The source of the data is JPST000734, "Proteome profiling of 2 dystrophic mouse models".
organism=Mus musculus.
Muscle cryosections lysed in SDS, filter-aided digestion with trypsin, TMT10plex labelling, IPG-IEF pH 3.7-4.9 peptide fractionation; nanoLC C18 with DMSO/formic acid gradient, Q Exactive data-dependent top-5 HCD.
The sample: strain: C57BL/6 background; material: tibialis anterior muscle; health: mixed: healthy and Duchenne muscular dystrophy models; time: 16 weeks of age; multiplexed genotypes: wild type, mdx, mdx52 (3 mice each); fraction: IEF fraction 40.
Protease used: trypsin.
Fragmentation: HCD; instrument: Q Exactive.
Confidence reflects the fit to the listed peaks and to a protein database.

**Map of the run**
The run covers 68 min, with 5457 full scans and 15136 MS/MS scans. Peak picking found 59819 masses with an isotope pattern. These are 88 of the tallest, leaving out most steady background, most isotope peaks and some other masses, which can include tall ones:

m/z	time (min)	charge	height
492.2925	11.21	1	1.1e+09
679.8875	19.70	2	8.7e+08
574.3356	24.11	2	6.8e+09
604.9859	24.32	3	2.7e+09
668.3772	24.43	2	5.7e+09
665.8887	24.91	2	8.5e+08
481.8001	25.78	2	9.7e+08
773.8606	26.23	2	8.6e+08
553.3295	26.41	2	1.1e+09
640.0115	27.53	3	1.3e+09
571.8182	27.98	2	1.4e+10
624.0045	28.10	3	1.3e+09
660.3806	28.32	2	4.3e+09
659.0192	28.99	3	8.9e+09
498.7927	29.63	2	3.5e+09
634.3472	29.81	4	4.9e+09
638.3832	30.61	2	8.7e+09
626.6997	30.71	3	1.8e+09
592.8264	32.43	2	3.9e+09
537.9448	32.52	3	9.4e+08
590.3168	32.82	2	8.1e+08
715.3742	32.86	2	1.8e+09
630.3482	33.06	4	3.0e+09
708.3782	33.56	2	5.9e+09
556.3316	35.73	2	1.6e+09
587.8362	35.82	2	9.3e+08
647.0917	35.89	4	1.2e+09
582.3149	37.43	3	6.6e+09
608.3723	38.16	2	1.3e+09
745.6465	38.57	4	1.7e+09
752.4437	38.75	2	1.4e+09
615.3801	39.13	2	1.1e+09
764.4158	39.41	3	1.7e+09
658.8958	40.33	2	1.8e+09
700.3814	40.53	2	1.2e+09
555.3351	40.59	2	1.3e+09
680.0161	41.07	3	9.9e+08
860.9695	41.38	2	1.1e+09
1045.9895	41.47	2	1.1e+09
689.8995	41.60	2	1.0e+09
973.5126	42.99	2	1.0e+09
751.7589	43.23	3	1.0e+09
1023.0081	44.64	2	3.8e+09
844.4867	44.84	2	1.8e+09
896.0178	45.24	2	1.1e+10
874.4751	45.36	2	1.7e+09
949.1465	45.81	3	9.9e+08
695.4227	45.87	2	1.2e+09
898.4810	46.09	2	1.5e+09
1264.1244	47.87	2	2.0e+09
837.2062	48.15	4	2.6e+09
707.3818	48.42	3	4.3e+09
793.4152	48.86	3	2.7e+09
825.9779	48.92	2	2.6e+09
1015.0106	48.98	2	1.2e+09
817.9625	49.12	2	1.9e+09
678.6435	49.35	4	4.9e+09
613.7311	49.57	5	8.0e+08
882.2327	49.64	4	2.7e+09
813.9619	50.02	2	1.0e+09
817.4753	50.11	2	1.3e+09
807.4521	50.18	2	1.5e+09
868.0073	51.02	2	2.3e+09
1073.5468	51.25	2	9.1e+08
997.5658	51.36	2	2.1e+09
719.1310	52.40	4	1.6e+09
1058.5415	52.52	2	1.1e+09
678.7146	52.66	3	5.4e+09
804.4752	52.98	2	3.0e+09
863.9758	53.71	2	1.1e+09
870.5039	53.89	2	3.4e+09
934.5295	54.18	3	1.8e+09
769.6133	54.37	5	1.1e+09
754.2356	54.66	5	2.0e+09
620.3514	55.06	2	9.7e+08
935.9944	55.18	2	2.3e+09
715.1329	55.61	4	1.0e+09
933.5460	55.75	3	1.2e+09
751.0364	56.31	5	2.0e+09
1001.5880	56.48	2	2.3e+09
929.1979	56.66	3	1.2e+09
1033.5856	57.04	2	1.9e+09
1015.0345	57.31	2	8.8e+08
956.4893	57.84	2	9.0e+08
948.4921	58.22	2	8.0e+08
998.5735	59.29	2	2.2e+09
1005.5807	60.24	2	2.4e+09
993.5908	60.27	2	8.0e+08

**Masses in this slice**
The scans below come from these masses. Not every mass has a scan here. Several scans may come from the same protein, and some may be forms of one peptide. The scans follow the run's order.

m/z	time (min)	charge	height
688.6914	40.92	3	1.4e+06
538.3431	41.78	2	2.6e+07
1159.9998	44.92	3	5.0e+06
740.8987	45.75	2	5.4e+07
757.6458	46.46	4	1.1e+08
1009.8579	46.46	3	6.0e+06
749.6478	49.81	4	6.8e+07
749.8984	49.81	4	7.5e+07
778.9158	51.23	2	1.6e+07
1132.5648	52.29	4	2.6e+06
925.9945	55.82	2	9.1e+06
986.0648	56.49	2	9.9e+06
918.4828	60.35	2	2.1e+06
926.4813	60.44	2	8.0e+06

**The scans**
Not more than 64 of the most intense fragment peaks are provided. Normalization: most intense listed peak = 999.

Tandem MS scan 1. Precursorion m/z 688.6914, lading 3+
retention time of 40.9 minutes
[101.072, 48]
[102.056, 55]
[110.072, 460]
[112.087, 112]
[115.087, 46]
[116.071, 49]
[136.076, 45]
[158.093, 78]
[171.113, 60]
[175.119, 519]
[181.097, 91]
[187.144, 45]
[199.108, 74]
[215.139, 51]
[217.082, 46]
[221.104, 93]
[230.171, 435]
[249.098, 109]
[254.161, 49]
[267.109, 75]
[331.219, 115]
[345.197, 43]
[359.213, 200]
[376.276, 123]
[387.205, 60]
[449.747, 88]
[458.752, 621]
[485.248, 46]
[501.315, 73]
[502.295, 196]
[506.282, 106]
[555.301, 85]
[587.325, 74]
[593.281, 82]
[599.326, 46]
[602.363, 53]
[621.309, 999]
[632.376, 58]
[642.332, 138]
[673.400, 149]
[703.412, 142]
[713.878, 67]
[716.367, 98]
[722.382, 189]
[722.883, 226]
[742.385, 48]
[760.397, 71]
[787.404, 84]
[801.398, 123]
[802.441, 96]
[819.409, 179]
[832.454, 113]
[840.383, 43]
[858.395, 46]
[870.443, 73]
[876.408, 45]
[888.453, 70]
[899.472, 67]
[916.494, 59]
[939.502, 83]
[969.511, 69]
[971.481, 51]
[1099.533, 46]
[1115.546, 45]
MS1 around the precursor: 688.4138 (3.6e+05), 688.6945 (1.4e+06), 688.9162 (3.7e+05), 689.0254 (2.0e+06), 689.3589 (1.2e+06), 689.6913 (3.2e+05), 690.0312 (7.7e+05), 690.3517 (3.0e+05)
First choice: (tmt)-EFDPTITDGSLSGPSRR - 90%
Protein: Caldesmon 1 (Cald1, E9QA15)
Peak labels:
mz,ion
102.06,Imm-E
112.09,Imm-R-NH3
158.09,y1-NH3+
171.11,internal PT-CO
175.12,y1+
181.10,internal PT-H2O
187.14,internal TI-CO
199.11,internal PT
215.14,internal TI
217.08,internal TD
230.17,cleaved tag
331.22,y2+
359.21,b1+
449.75,y9-H2O++
458.75,y9++
506.28,b2+
555.30,y5-NH3+
621.31,b3+
642.33,y6-NH3+
722.38,y14++
722.88,y14++ iso1
801.40,b5-H2O+
819.41,b5+
899.47,y9-NH3+
916.49,y9+
1115.55,y11-NH3+

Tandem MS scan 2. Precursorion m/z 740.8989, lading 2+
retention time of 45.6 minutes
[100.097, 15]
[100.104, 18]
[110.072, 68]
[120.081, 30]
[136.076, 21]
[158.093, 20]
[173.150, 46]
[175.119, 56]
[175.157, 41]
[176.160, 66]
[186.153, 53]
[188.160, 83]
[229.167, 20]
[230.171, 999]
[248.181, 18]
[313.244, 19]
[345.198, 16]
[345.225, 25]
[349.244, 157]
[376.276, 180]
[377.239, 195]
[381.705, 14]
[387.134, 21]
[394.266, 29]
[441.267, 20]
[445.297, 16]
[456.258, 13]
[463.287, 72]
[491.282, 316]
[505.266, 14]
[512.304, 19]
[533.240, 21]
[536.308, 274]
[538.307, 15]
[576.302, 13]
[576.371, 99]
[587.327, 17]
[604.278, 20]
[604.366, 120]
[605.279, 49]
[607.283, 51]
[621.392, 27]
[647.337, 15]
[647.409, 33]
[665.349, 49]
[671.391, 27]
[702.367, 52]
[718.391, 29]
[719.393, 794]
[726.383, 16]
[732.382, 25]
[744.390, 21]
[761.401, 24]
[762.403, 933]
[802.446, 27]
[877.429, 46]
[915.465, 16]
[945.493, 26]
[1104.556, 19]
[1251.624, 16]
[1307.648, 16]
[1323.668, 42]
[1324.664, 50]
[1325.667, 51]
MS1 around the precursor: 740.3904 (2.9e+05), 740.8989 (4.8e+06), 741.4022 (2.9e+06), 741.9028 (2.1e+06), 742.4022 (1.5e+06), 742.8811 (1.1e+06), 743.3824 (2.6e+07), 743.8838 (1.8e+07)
First choice: (tmt)-FNLDPEC(cam)K(tmt) - 99%
Protein: ATP-binding cassette sub-family C member 9 (Abcc9, P70170)
Peak labels:
mz,ion
120.08,Imm-F
230.17,cleaved tag
349.24,a1+
376.28,y1+
377.24,b1+
381.71,y4++
387.13,internal PEC(cam)
463.29,a2+
491.28,b2+
536.31,y2+
576.37,a3+
604.37,b3+
647.34,y3-H2O+
665.35,y3+
702.37,b4-NH3+
719.39,b4+
732.38,parent-NH3++
744.39,y4-H2O+
762.40,y4+
877.43,y5+
945.49,b6+
1104.56,y7+

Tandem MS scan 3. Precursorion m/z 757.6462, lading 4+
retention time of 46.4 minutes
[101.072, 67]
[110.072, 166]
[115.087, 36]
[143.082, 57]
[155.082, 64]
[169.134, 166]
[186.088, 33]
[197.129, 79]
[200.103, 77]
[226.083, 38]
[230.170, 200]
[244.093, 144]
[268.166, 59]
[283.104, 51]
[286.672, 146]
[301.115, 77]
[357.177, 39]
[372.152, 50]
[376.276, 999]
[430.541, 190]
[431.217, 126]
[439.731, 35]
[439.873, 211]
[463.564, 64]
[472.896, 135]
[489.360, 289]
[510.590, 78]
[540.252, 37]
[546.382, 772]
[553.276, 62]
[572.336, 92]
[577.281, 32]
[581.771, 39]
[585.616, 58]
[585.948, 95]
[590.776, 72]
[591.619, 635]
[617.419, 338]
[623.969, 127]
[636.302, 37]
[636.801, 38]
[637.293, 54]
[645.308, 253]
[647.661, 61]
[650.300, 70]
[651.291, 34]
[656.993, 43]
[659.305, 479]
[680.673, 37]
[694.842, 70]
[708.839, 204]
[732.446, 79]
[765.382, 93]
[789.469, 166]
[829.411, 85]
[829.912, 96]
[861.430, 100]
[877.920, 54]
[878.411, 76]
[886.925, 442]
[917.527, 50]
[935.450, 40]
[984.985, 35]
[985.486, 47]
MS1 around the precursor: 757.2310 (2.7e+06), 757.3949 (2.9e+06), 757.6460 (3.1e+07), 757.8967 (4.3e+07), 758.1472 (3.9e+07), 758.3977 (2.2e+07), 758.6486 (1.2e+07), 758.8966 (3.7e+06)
First choice: (tmt)-RADSSDW(diox)THVLQDPVAAGAGDAGLK(tmt) - 90%
Protein: Junctional sarcoplasmic reticulum protein 1 (Jsrp1, Q3MI48)
Peak labels:
mz,ion
101.07,Imm-Q
110.07,Imm-H
115.09,internal AA-CO
143.08,internal AA
169.13,internal PV-CO
186.09,internal GAG
197.13,internal PV
200.10,internal AAG
230.17,cleaved tag
244.09,internal QD
268.17,internal PVA
286.67,b3++
301.12,internal GAGD
357.18,internal LQD
376.28,y1+
431.22,b6++
439.87,b9+++
472.90,b10+++
489.36,y2+
510.59,b11+++
540.25,b7++
546.38,y3+
553.28,b12+++
572.34,b3+
581.77,b8-H2O++
590.78,b8++
591.62,b13+++
617.42,y4+
623.97,b14+++
650.30,b9-H2O++
656.99,b15+++
659.31,b9++
680.67,b16+++
708.84,b10++
732.45,y5+
765.38,b11++
789.47,y6+
829.41,b12++
829.91,b12++ iso1
861.43,b6+
877.92,b13-H2O++
878.41,b13-NH3++
886.93,b13++
917.53,y8+
935.45,b14++
984.99,b15++
985.49,b15++ iso1

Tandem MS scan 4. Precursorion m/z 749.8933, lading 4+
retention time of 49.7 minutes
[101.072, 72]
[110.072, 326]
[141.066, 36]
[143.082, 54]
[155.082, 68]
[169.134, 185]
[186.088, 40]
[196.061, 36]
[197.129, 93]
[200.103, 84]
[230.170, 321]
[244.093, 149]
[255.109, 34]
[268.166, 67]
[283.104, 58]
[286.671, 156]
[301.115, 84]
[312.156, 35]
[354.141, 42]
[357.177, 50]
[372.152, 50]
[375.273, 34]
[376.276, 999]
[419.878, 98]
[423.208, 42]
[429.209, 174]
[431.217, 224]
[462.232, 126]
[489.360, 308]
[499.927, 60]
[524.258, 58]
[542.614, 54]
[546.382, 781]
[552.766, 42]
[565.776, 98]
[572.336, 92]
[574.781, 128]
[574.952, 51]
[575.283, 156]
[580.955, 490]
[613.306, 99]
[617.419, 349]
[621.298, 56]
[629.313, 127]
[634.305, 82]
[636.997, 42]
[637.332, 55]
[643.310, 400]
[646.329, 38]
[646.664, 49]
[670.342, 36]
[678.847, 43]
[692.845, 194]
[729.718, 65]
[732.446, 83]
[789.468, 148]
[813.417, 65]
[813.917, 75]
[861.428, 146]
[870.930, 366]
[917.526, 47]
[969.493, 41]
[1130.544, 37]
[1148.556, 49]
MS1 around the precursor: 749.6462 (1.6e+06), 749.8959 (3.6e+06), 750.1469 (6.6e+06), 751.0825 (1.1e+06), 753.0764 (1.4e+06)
First choice: (tmt)-RADSSDWTHVLQDPVAAGAGDAGLK(tmt) selected as M+1 - 45% / something else - 55%
Protein: Junctional sarcoplasmic reticulum protein 1 (Jsrp1, Q3MI48), if the peptide is right
Peak labels:
mz,ion
101.07,Imm-Q
110.07,Imm-H
143.08,internal AA
169.13,internal PV-CO
186.09,internal GAG
197.13,internal PV
200.10,internal AAG
230.17,cleaved tag
244.09,internal QD
268.17,internal PVA
286.67,b3++
301.12,internal GAGD
312.16,internal DPV
357.18,internal LQD
376.28,y1+
429.21,b9+++
431.22,b6++
462.23,b10+++
489.36,y2+
499.93,b11+++
524.26,b7++
542.61,b12+++
546.38,y3+
565.78,b8-H2O++
572.34,b3+
574.78,b8++
575.28,b8++ iso1
580.96,b13+++
613.31,b14+++
617.42,y4+
634.31,b9-H2O++
643.31,b9++
646.33,b15+++
646.66,b15+++ iso1
692.85,b10++
732.45,y5+
789.47,y6+
813.42,b12++
813.92,b12++ iso1
861.43,b6+
870.93,b13++
917.53,y8+
1130.54,b8-H2O+
1148.56,b8+

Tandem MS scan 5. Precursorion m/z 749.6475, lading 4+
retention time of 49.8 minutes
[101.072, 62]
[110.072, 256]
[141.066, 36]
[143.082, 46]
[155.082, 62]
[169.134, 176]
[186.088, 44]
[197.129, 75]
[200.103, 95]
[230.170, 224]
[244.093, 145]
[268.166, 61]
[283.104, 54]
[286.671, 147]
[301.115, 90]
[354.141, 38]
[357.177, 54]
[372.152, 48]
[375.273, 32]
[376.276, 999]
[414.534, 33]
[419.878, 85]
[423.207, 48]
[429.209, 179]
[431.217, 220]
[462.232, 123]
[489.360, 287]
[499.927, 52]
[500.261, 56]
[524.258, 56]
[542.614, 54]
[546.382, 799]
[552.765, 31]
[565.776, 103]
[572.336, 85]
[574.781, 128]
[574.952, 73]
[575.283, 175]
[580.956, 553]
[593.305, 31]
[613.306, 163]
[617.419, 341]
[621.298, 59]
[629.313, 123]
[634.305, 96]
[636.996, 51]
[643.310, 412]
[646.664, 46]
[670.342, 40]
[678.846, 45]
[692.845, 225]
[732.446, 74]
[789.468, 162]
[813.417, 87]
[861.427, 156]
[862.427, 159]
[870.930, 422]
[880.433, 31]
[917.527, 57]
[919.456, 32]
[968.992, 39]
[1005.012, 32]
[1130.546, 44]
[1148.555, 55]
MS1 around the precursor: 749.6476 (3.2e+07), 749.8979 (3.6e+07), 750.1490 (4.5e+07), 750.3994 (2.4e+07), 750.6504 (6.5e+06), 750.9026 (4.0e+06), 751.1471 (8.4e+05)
Compared with scan 3, this peptide measures about 31.99 Da lighter. Shared peaks include scan 3's b6++, y1+, y2+, y3+, y4+, y5+, y6+ and y8+. Shifted by that mass, divided by the ion's charge: that scan's b7++ to 524.26, b8++ to 574.78, b9++ to 643.31, b9+++ to 429.21, b10++ to 692.85.
First choice: (tmt)-RADSSDWTHVLQDPVAAGAGDAGLK(tmt) - 99%
Protein: Junctional sarcoplasmic reticulum protein 1 (Jsrp1, Q3MI48)
Peak labels:
mz,ion
101.07,Imm-Q
110.07,Imm-H
143.08,internal AA
169.13,internal PV-CO
186.09,internal GAG
197.13,internal PV
200.10,internal AAG
230.17,cleaved tag
244.09,internal QD
268.17,internal PVA
286.67,b3++
301.12,internal GAGD
357.18,internal LQD
376.28,y1+
429.21,b9+++
431.22,b6++
462.23,b10+++
489.36,y2+
499.93,b11+++
500.26,b11+++ iso1
524.26,b7++
542.61,b12+++
546.38,y3+
565.78,b8-H2O++
572.34,b3+
574.78,b8++
575.28,b8++ iso1
580.96,b13+++
613.31,b14+++
617.42,y4+
634.31,b9-H2O++
643.31,b9++
692.85,b10++
732.45,y5+
789.47,y6+
813.42,b12++
861.43,b6+
862.43,b6+ iso1
870.93,b13++
917.53,y8+
919.46,b14++
968.99,b15++
1130.55,b8-H2O+
1148.56,b8+

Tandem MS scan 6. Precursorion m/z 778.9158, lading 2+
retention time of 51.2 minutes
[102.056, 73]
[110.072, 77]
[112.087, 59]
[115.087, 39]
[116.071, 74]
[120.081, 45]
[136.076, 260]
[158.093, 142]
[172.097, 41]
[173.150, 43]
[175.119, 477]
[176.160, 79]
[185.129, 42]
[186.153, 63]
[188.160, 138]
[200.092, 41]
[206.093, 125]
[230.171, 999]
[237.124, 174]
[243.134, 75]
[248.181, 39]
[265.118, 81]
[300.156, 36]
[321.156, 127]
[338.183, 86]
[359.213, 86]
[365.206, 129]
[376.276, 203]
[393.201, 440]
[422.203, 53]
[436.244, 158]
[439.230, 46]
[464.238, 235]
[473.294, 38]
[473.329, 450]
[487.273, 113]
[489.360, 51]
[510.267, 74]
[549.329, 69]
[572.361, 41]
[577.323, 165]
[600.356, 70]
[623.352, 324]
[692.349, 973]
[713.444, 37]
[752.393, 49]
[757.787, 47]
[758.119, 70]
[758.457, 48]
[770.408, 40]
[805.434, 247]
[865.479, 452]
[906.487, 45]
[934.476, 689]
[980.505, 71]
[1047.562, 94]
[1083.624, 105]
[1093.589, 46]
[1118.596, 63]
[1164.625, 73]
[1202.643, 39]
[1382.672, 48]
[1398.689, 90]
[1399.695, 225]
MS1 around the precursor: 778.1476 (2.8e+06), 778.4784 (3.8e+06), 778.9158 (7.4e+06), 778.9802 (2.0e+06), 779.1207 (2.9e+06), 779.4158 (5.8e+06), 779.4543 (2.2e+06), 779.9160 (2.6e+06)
First choice: (tmt)-M(diox)ALDIEIATYR - 90%
Protein: Vimentin (Vim, P20152) (or a close relative)
Peak labels:
mz,ion
102.06,Imm-E
112.09,Imm-R-NH3
136.08,Imm-Y
158.09,y1-NH3+
175.12,y1+
185.13,internal AL
230.17,cleaved tag
237.12,internal TY-CO
243.13,internal IE
265.12,internal TY
300.16,internal ALD
321.16,y2-NH3+
338.18,y2+
365.21,a1+
393.20,b1+
422.20,y3-NH3+
436.24,a2+
439.23,y3+
464.24,b2+
510.27,y4+
549.33,a3+
577.32,b3+
623.35,y5+
692.35,b4+
752.39,y6+
770.41,parent-NH3++
805.43,b5+
865.48,y7+
906.49,a6+
934.48,b6+
980.51,y8+
1047.56,b7+
1093.59,y9+
1118.60,b8+
1164.63,y10+

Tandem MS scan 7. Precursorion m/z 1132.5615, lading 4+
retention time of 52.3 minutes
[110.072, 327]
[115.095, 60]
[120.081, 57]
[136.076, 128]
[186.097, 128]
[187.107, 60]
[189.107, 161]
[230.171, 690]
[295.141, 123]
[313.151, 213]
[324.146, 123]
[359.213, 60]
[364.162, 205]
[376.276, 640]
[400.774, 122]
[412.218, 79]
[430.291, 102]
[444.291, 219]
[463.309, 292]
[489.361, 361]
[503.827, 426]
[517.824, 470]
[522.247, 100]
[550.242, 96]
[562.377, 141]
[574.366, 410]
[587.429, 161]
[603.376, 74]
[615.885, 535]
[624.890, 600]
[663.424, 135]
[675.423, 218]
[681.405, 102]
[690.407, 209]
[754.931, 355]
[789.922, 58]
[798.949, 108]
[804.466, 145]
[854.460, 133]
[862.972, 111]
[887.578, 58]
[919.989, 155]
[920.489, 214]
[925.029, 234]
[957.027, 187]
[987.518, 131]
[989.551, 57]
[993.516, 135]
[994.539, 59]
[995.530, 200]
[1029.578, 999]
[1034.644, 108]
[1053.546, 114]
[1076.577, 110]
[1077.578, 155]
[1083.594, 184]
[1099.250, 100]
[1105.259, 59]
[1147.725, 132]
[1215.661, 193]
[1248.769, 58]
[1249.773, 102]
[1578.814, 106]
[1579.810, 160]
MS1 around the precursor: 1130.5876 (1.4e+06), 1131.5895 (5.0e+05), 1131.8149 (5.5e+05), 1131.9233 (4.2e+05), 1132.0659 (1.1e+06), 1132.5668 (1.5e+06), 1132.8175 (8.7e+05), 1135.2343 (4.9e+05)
First choice: (tmt)-K(tmt)VNSFLTMESEN(deam)YEGTMDPSQVPEHWPQEGEIK(tmt) selected as M+2 - 70% / (tmt)-K(tmt)VNSFLTMESENYEGTMDPSQVPEHWPQEGEIK(tmt) selected as M+3 - 15% / (tmt)-K(tmt)VNSFLTMESENYEGTMDPSQ(deam)VPEHWPQEGEIK(tmt) selected as M+2 - 5%
Protein: ATP-binding cassette sub-family C member 9 (Abcc9, P70170)
Peak labels, taking the likeliest candidate:
mz,ion
110.07,Imm-H
120.08,Imm-F
136.08,Imm-Y
230.17,cleaved tag
295.14,internal PSQ-H2O
313.15,internal PSQ
324.15,internal HW
364.16,internal PEH
376.28,y1+
400.77,b3++
412.22,internal PSQV
444.29,b4++
489.36,y2+
517.82,b5++
550.24,internal PEHW
574.37,b6++
587.43,b1+
615.89,b7-H2O++
624.89,b7++
675.42,y4+
681.41,b8-H2O++
690.41,b8++
754.93,b9++
804.47,y5+
854.46,b11-NH3++
862.97,b11++
887.58,b4+
920.49,b12++
1029.58,y7+
1034.64,b5+
1147.73,b6+
1215.66,y8+
1248.77,b7+
1249.77,b7+ iso1
1578.81,y11+
1579.81,y11+ iso1

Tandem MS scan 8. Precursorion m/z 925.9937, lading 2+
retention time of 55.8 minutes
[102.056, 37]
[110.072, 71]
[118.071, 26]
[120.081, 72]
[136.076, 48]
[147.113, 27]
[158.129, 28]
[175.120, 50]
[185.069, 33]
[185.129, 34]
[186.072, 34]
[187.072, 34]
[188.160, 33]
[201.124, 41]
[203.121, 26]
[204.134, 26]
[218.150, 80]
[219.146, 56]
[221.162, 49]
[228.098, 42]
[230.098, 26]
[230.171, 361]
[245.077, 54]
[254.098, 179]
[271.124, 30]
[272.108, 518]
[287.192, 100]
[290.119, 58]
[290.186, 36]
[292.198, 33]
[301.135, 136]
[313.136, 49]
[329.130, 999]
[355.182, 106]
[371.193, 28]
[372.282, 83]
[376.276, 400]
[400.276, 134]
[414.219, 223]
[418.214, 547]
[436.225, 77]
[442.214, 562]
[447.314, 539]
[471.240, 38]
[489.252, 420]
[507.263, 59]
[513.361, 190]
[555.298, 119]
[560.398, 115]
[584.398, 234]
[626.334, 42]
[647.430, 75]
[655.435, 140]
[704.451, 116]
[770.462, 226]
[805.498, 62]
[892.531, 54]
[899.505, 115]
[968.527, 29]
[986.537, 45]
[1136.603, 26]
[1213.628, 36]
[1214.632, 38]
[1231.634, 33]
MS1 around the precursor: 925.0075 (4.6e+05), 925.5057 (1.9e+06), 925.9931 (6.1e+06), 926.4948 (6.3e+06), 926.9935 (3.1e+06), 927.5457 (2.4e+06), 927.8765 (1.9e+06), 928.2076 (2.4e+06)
First choice: (tmt)-GILAADESVGSM(ox)AK(succ)R selected as M+1 - 90%
Protein: Fructose-bisphosphate aldolase C (Aldoc, P05063)
Peak labels:
mz,ion
102.06,Imm-E
175.12,y1+
230.17,cleaved tag
287.19,b1+
372.28,a2+
400.28,b2+
513.36,b3+
584.40,b4+
655.44,b5+
770.46,b6+
899.51,b7+
968.53,b8-H2O+
986.54,b8+

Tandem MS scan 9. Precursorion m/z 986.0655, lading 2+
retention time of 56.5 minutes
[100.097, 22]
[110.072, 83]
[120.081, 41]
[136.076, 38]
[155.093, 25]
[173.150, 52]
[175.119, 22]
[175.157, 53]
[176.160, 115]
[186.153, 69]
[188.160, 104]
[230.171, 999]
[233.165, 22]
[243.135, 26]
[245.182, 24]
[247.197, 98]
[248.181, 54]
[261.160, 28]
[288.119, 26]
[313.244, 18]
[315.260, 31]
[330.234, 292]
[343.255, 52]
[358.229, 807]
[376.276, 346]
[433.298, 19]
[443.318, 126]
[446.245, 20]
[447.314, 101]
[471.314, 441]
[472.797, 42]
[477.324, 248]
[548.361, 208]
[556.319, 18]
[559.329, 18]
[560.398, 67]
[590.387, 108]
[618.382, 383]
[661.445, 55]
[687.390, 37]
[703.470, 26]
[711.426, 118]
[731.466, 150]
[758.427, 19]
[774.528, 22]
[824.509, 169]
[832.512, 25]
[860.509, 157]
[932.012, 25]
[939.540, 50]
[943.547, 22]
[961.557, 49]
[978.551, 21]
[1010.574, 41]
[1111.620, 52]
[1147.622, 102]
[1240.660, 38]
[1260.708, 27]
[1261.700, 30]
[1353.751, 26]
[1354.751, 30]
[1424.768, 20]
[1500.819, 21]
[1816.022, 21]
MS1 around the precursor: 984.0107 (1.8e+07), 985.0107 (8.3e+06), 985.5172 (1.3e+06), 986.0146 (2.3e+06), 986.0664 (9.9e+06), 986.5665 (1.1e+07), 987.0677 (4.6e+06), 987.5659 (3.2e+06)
First choice: (tmt)-QLFLETADLYATK(tmt) - 99%
Protein: Golgi pH regulator (Gpr89, Q8BS95)
Peak labels:
mz,ion
120.08,Imm-F
136.08,Imm-Y
230.17,cleaved tag
233.17,internal LF-CO
243.14,internal LE
261.16,internal LF
288.12,internal TAD
330.23,a1+
358.23,b1+
376.28,y1+
443.32,a2+
471.31,b2+
477.32,y2+
548.36,y3+
556.32,y8++
590.39,a3+
618.38,b3+
703.47,a4+
711.43,y4+
731.47,b4+
824.51,y5+
832.51,a5+
860.51,b5+
939.54,y6+
943.55,b6-H2O+
961.56,b6+
1010.57,y7+
1111.62,y8+
1147.62,b8+
1240.66,y9+
1260.71,b9+
1353.75,y10+
1354.75,y10+ iso1
1500.82,y11+

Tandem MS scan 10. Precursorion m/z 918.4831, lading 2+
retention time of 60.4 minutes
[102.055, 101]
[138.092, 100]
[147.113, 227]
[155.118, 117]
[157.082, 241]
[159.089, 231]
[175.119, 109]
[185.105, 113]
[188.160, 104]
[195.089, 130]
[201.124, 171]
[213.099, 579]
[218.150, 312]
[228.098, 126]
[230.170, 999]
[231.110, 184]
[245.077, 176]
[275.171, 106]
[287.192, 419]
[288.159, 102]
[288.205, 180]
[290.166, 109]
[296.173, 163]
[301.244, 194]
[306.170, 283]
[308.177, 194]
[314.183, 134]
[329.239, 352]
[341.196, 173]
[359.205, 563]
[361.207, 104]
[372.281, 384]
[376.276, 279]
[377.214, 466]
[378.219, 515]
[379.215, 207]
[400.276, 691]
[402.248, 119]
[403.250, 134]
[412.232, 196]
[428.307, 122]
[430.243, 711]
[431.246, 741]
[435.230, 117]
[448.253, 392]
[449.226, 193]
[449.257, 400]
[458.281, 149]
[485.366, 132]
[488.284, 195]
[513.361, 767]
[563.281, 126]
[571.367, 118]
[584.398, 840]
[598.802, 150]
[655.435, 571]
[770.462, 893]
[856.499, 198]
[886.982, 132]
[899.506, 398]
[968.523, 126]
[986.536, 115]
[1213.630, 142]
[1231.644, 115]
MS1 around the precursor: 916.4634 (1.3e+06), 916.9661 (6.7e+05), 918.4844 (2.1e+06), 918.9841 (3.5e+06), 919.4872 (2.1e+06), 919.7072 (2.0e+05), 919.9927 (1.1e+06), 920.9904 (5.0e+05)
First choice: (tmt)-GILAADESVGSMAK(succ)R selected as M+2 - 90%
Protein: Fructose-bisphosphate aldolase C (Aldoc, P05063)
Peak labels:
mz,ion
102.06,Imm-E
175.12,y1+
230.17,cleaved tag
287.19,b1+
372.28,a2+
400.28,b2+
485.37,a3+
513.36,b3+
584.40,b4+
655.44,b5+
770.46,b6+
899.51,b7+
968.52,b8-H2O+
986.54,b8+

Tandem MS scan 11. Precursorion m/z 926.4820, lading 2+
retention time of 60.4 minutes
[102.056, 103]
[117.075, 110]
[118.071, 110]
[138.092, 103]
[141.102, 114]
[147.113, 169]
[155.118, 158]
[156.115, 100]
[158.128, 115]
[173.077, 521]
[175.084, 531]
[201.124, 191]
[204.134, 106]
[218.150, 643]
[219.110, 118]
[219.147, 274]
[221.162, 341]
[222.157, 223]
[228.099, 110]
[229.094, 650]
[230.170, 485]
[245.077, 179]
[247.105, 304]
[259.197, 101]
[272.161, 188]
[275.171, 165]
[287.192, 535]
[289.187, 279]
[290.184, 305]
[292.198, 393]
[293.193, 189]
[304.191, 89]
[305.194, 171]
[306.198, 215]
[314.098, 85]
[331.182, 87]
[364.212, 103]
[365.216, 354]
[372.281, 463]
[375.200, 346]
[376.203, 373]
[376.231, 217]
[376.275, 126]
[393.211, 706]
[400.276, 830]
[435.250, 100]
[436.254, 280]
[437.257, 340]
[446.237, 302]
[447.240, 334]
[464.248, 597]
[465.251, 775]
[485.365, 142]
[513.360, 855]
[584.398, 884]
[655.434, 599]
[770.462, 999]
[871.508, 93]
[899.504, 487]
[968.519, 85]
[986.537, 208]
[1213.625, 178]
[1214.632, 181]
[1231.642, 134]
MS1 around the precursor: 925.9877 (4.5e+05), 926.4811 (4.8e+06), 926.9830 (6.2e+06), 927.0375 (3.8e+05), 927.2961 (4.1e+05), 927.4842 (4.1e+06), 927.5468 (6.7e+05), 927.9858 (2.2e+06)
First choice: (tmt)-GILAADESVGSM(ox)AK(succ)R selected as M+2 - 90%
Protein: Fructose-bisphosphate aldolase C (Aldoc, P05063)
Peak labels:
mz,ion
102.06,Imm-E
230.17,cleaved tag
259.20,a1+
287.19,b1+
372.28,a2+
400.28,b2+
485.37,a3+
513.36,b3+
584.40,b4+
655.43,b5+
770.46,b6+
871.51,a7+
899.50,b7+
968.52,b8-H2O+
986.54,b8+

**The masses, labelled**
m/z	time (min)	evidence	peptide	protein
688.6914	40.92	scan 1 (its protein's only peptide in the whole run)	(tmt)-EFDPTITDGSLSGPSRR	Cald1 (rests on one peptide)
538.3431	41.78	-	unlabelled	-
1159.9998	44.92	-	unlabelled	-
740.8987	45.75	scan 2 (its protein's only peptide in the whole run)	(tmt)-FNLDPEC(cam)K(tmt)	Abcc9 (rests on one peptide)
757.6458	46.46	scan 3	(tmt)-RADSSDW(diox)THVLQDPVAAGAGDAGLK(tmt)	Jsrp1
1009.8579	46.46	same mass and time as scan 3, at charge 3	(tmt)-RADSSDW(diox)THVLQDPVAAGAGDAGLK(tmt)	Jsrp1
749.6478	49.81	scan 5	(tmt)-RADSSDWTHVLQDPVAAGAGDAGLK(tmt)	Jsrp1
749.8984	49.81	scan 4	(tmt)-RADSSDWTHVLQDPVAAGAGDAGLK(tmt) selected as M+1 (only a guess)	Jsrp1, if the peptide is right
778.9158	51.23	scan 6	(tmt)-M(diox)ALDIEIATYR	Vim (or a close relative)
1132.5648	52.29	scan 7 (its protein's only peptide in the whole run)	(tmt)-K(tmt)VNSFLTMESEN(deam)YEGTMDPSQVPEHWPQEGEIK(tmt) selected as M+2 (uncertain)	Abcc9 (rests on one peptide)
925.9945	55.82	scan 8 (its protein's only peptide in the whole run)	(tmt)-GILAADESVGSM(ox)AK(succ)R selected as M+1	Aldoc (rests on one peptide)
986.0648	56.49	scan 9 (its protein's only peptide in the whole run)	(tmt)-QLFLETADLYATK(tmt)	Gpr89 (rests on one peptide)
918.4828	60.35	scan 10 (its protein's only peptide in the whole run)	(tmt)-GILAADESVGSMAK(succ)R selected as M+2	Aldoc (rests on one peptide)
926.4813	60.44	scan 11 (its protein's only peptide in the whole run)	(tmt)-GILAADESVGSM(ox)AK(succ)R selected as M+2	Aldoc (rests on one peptide)

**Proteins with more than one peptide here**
- Scans 2 and 7: 2 peptides of ATP-binding cassette sub-family C member 9 (Abcc9, P70170). These scans cover residues 1278-1310 and 1402-1409 of its 1546 residues.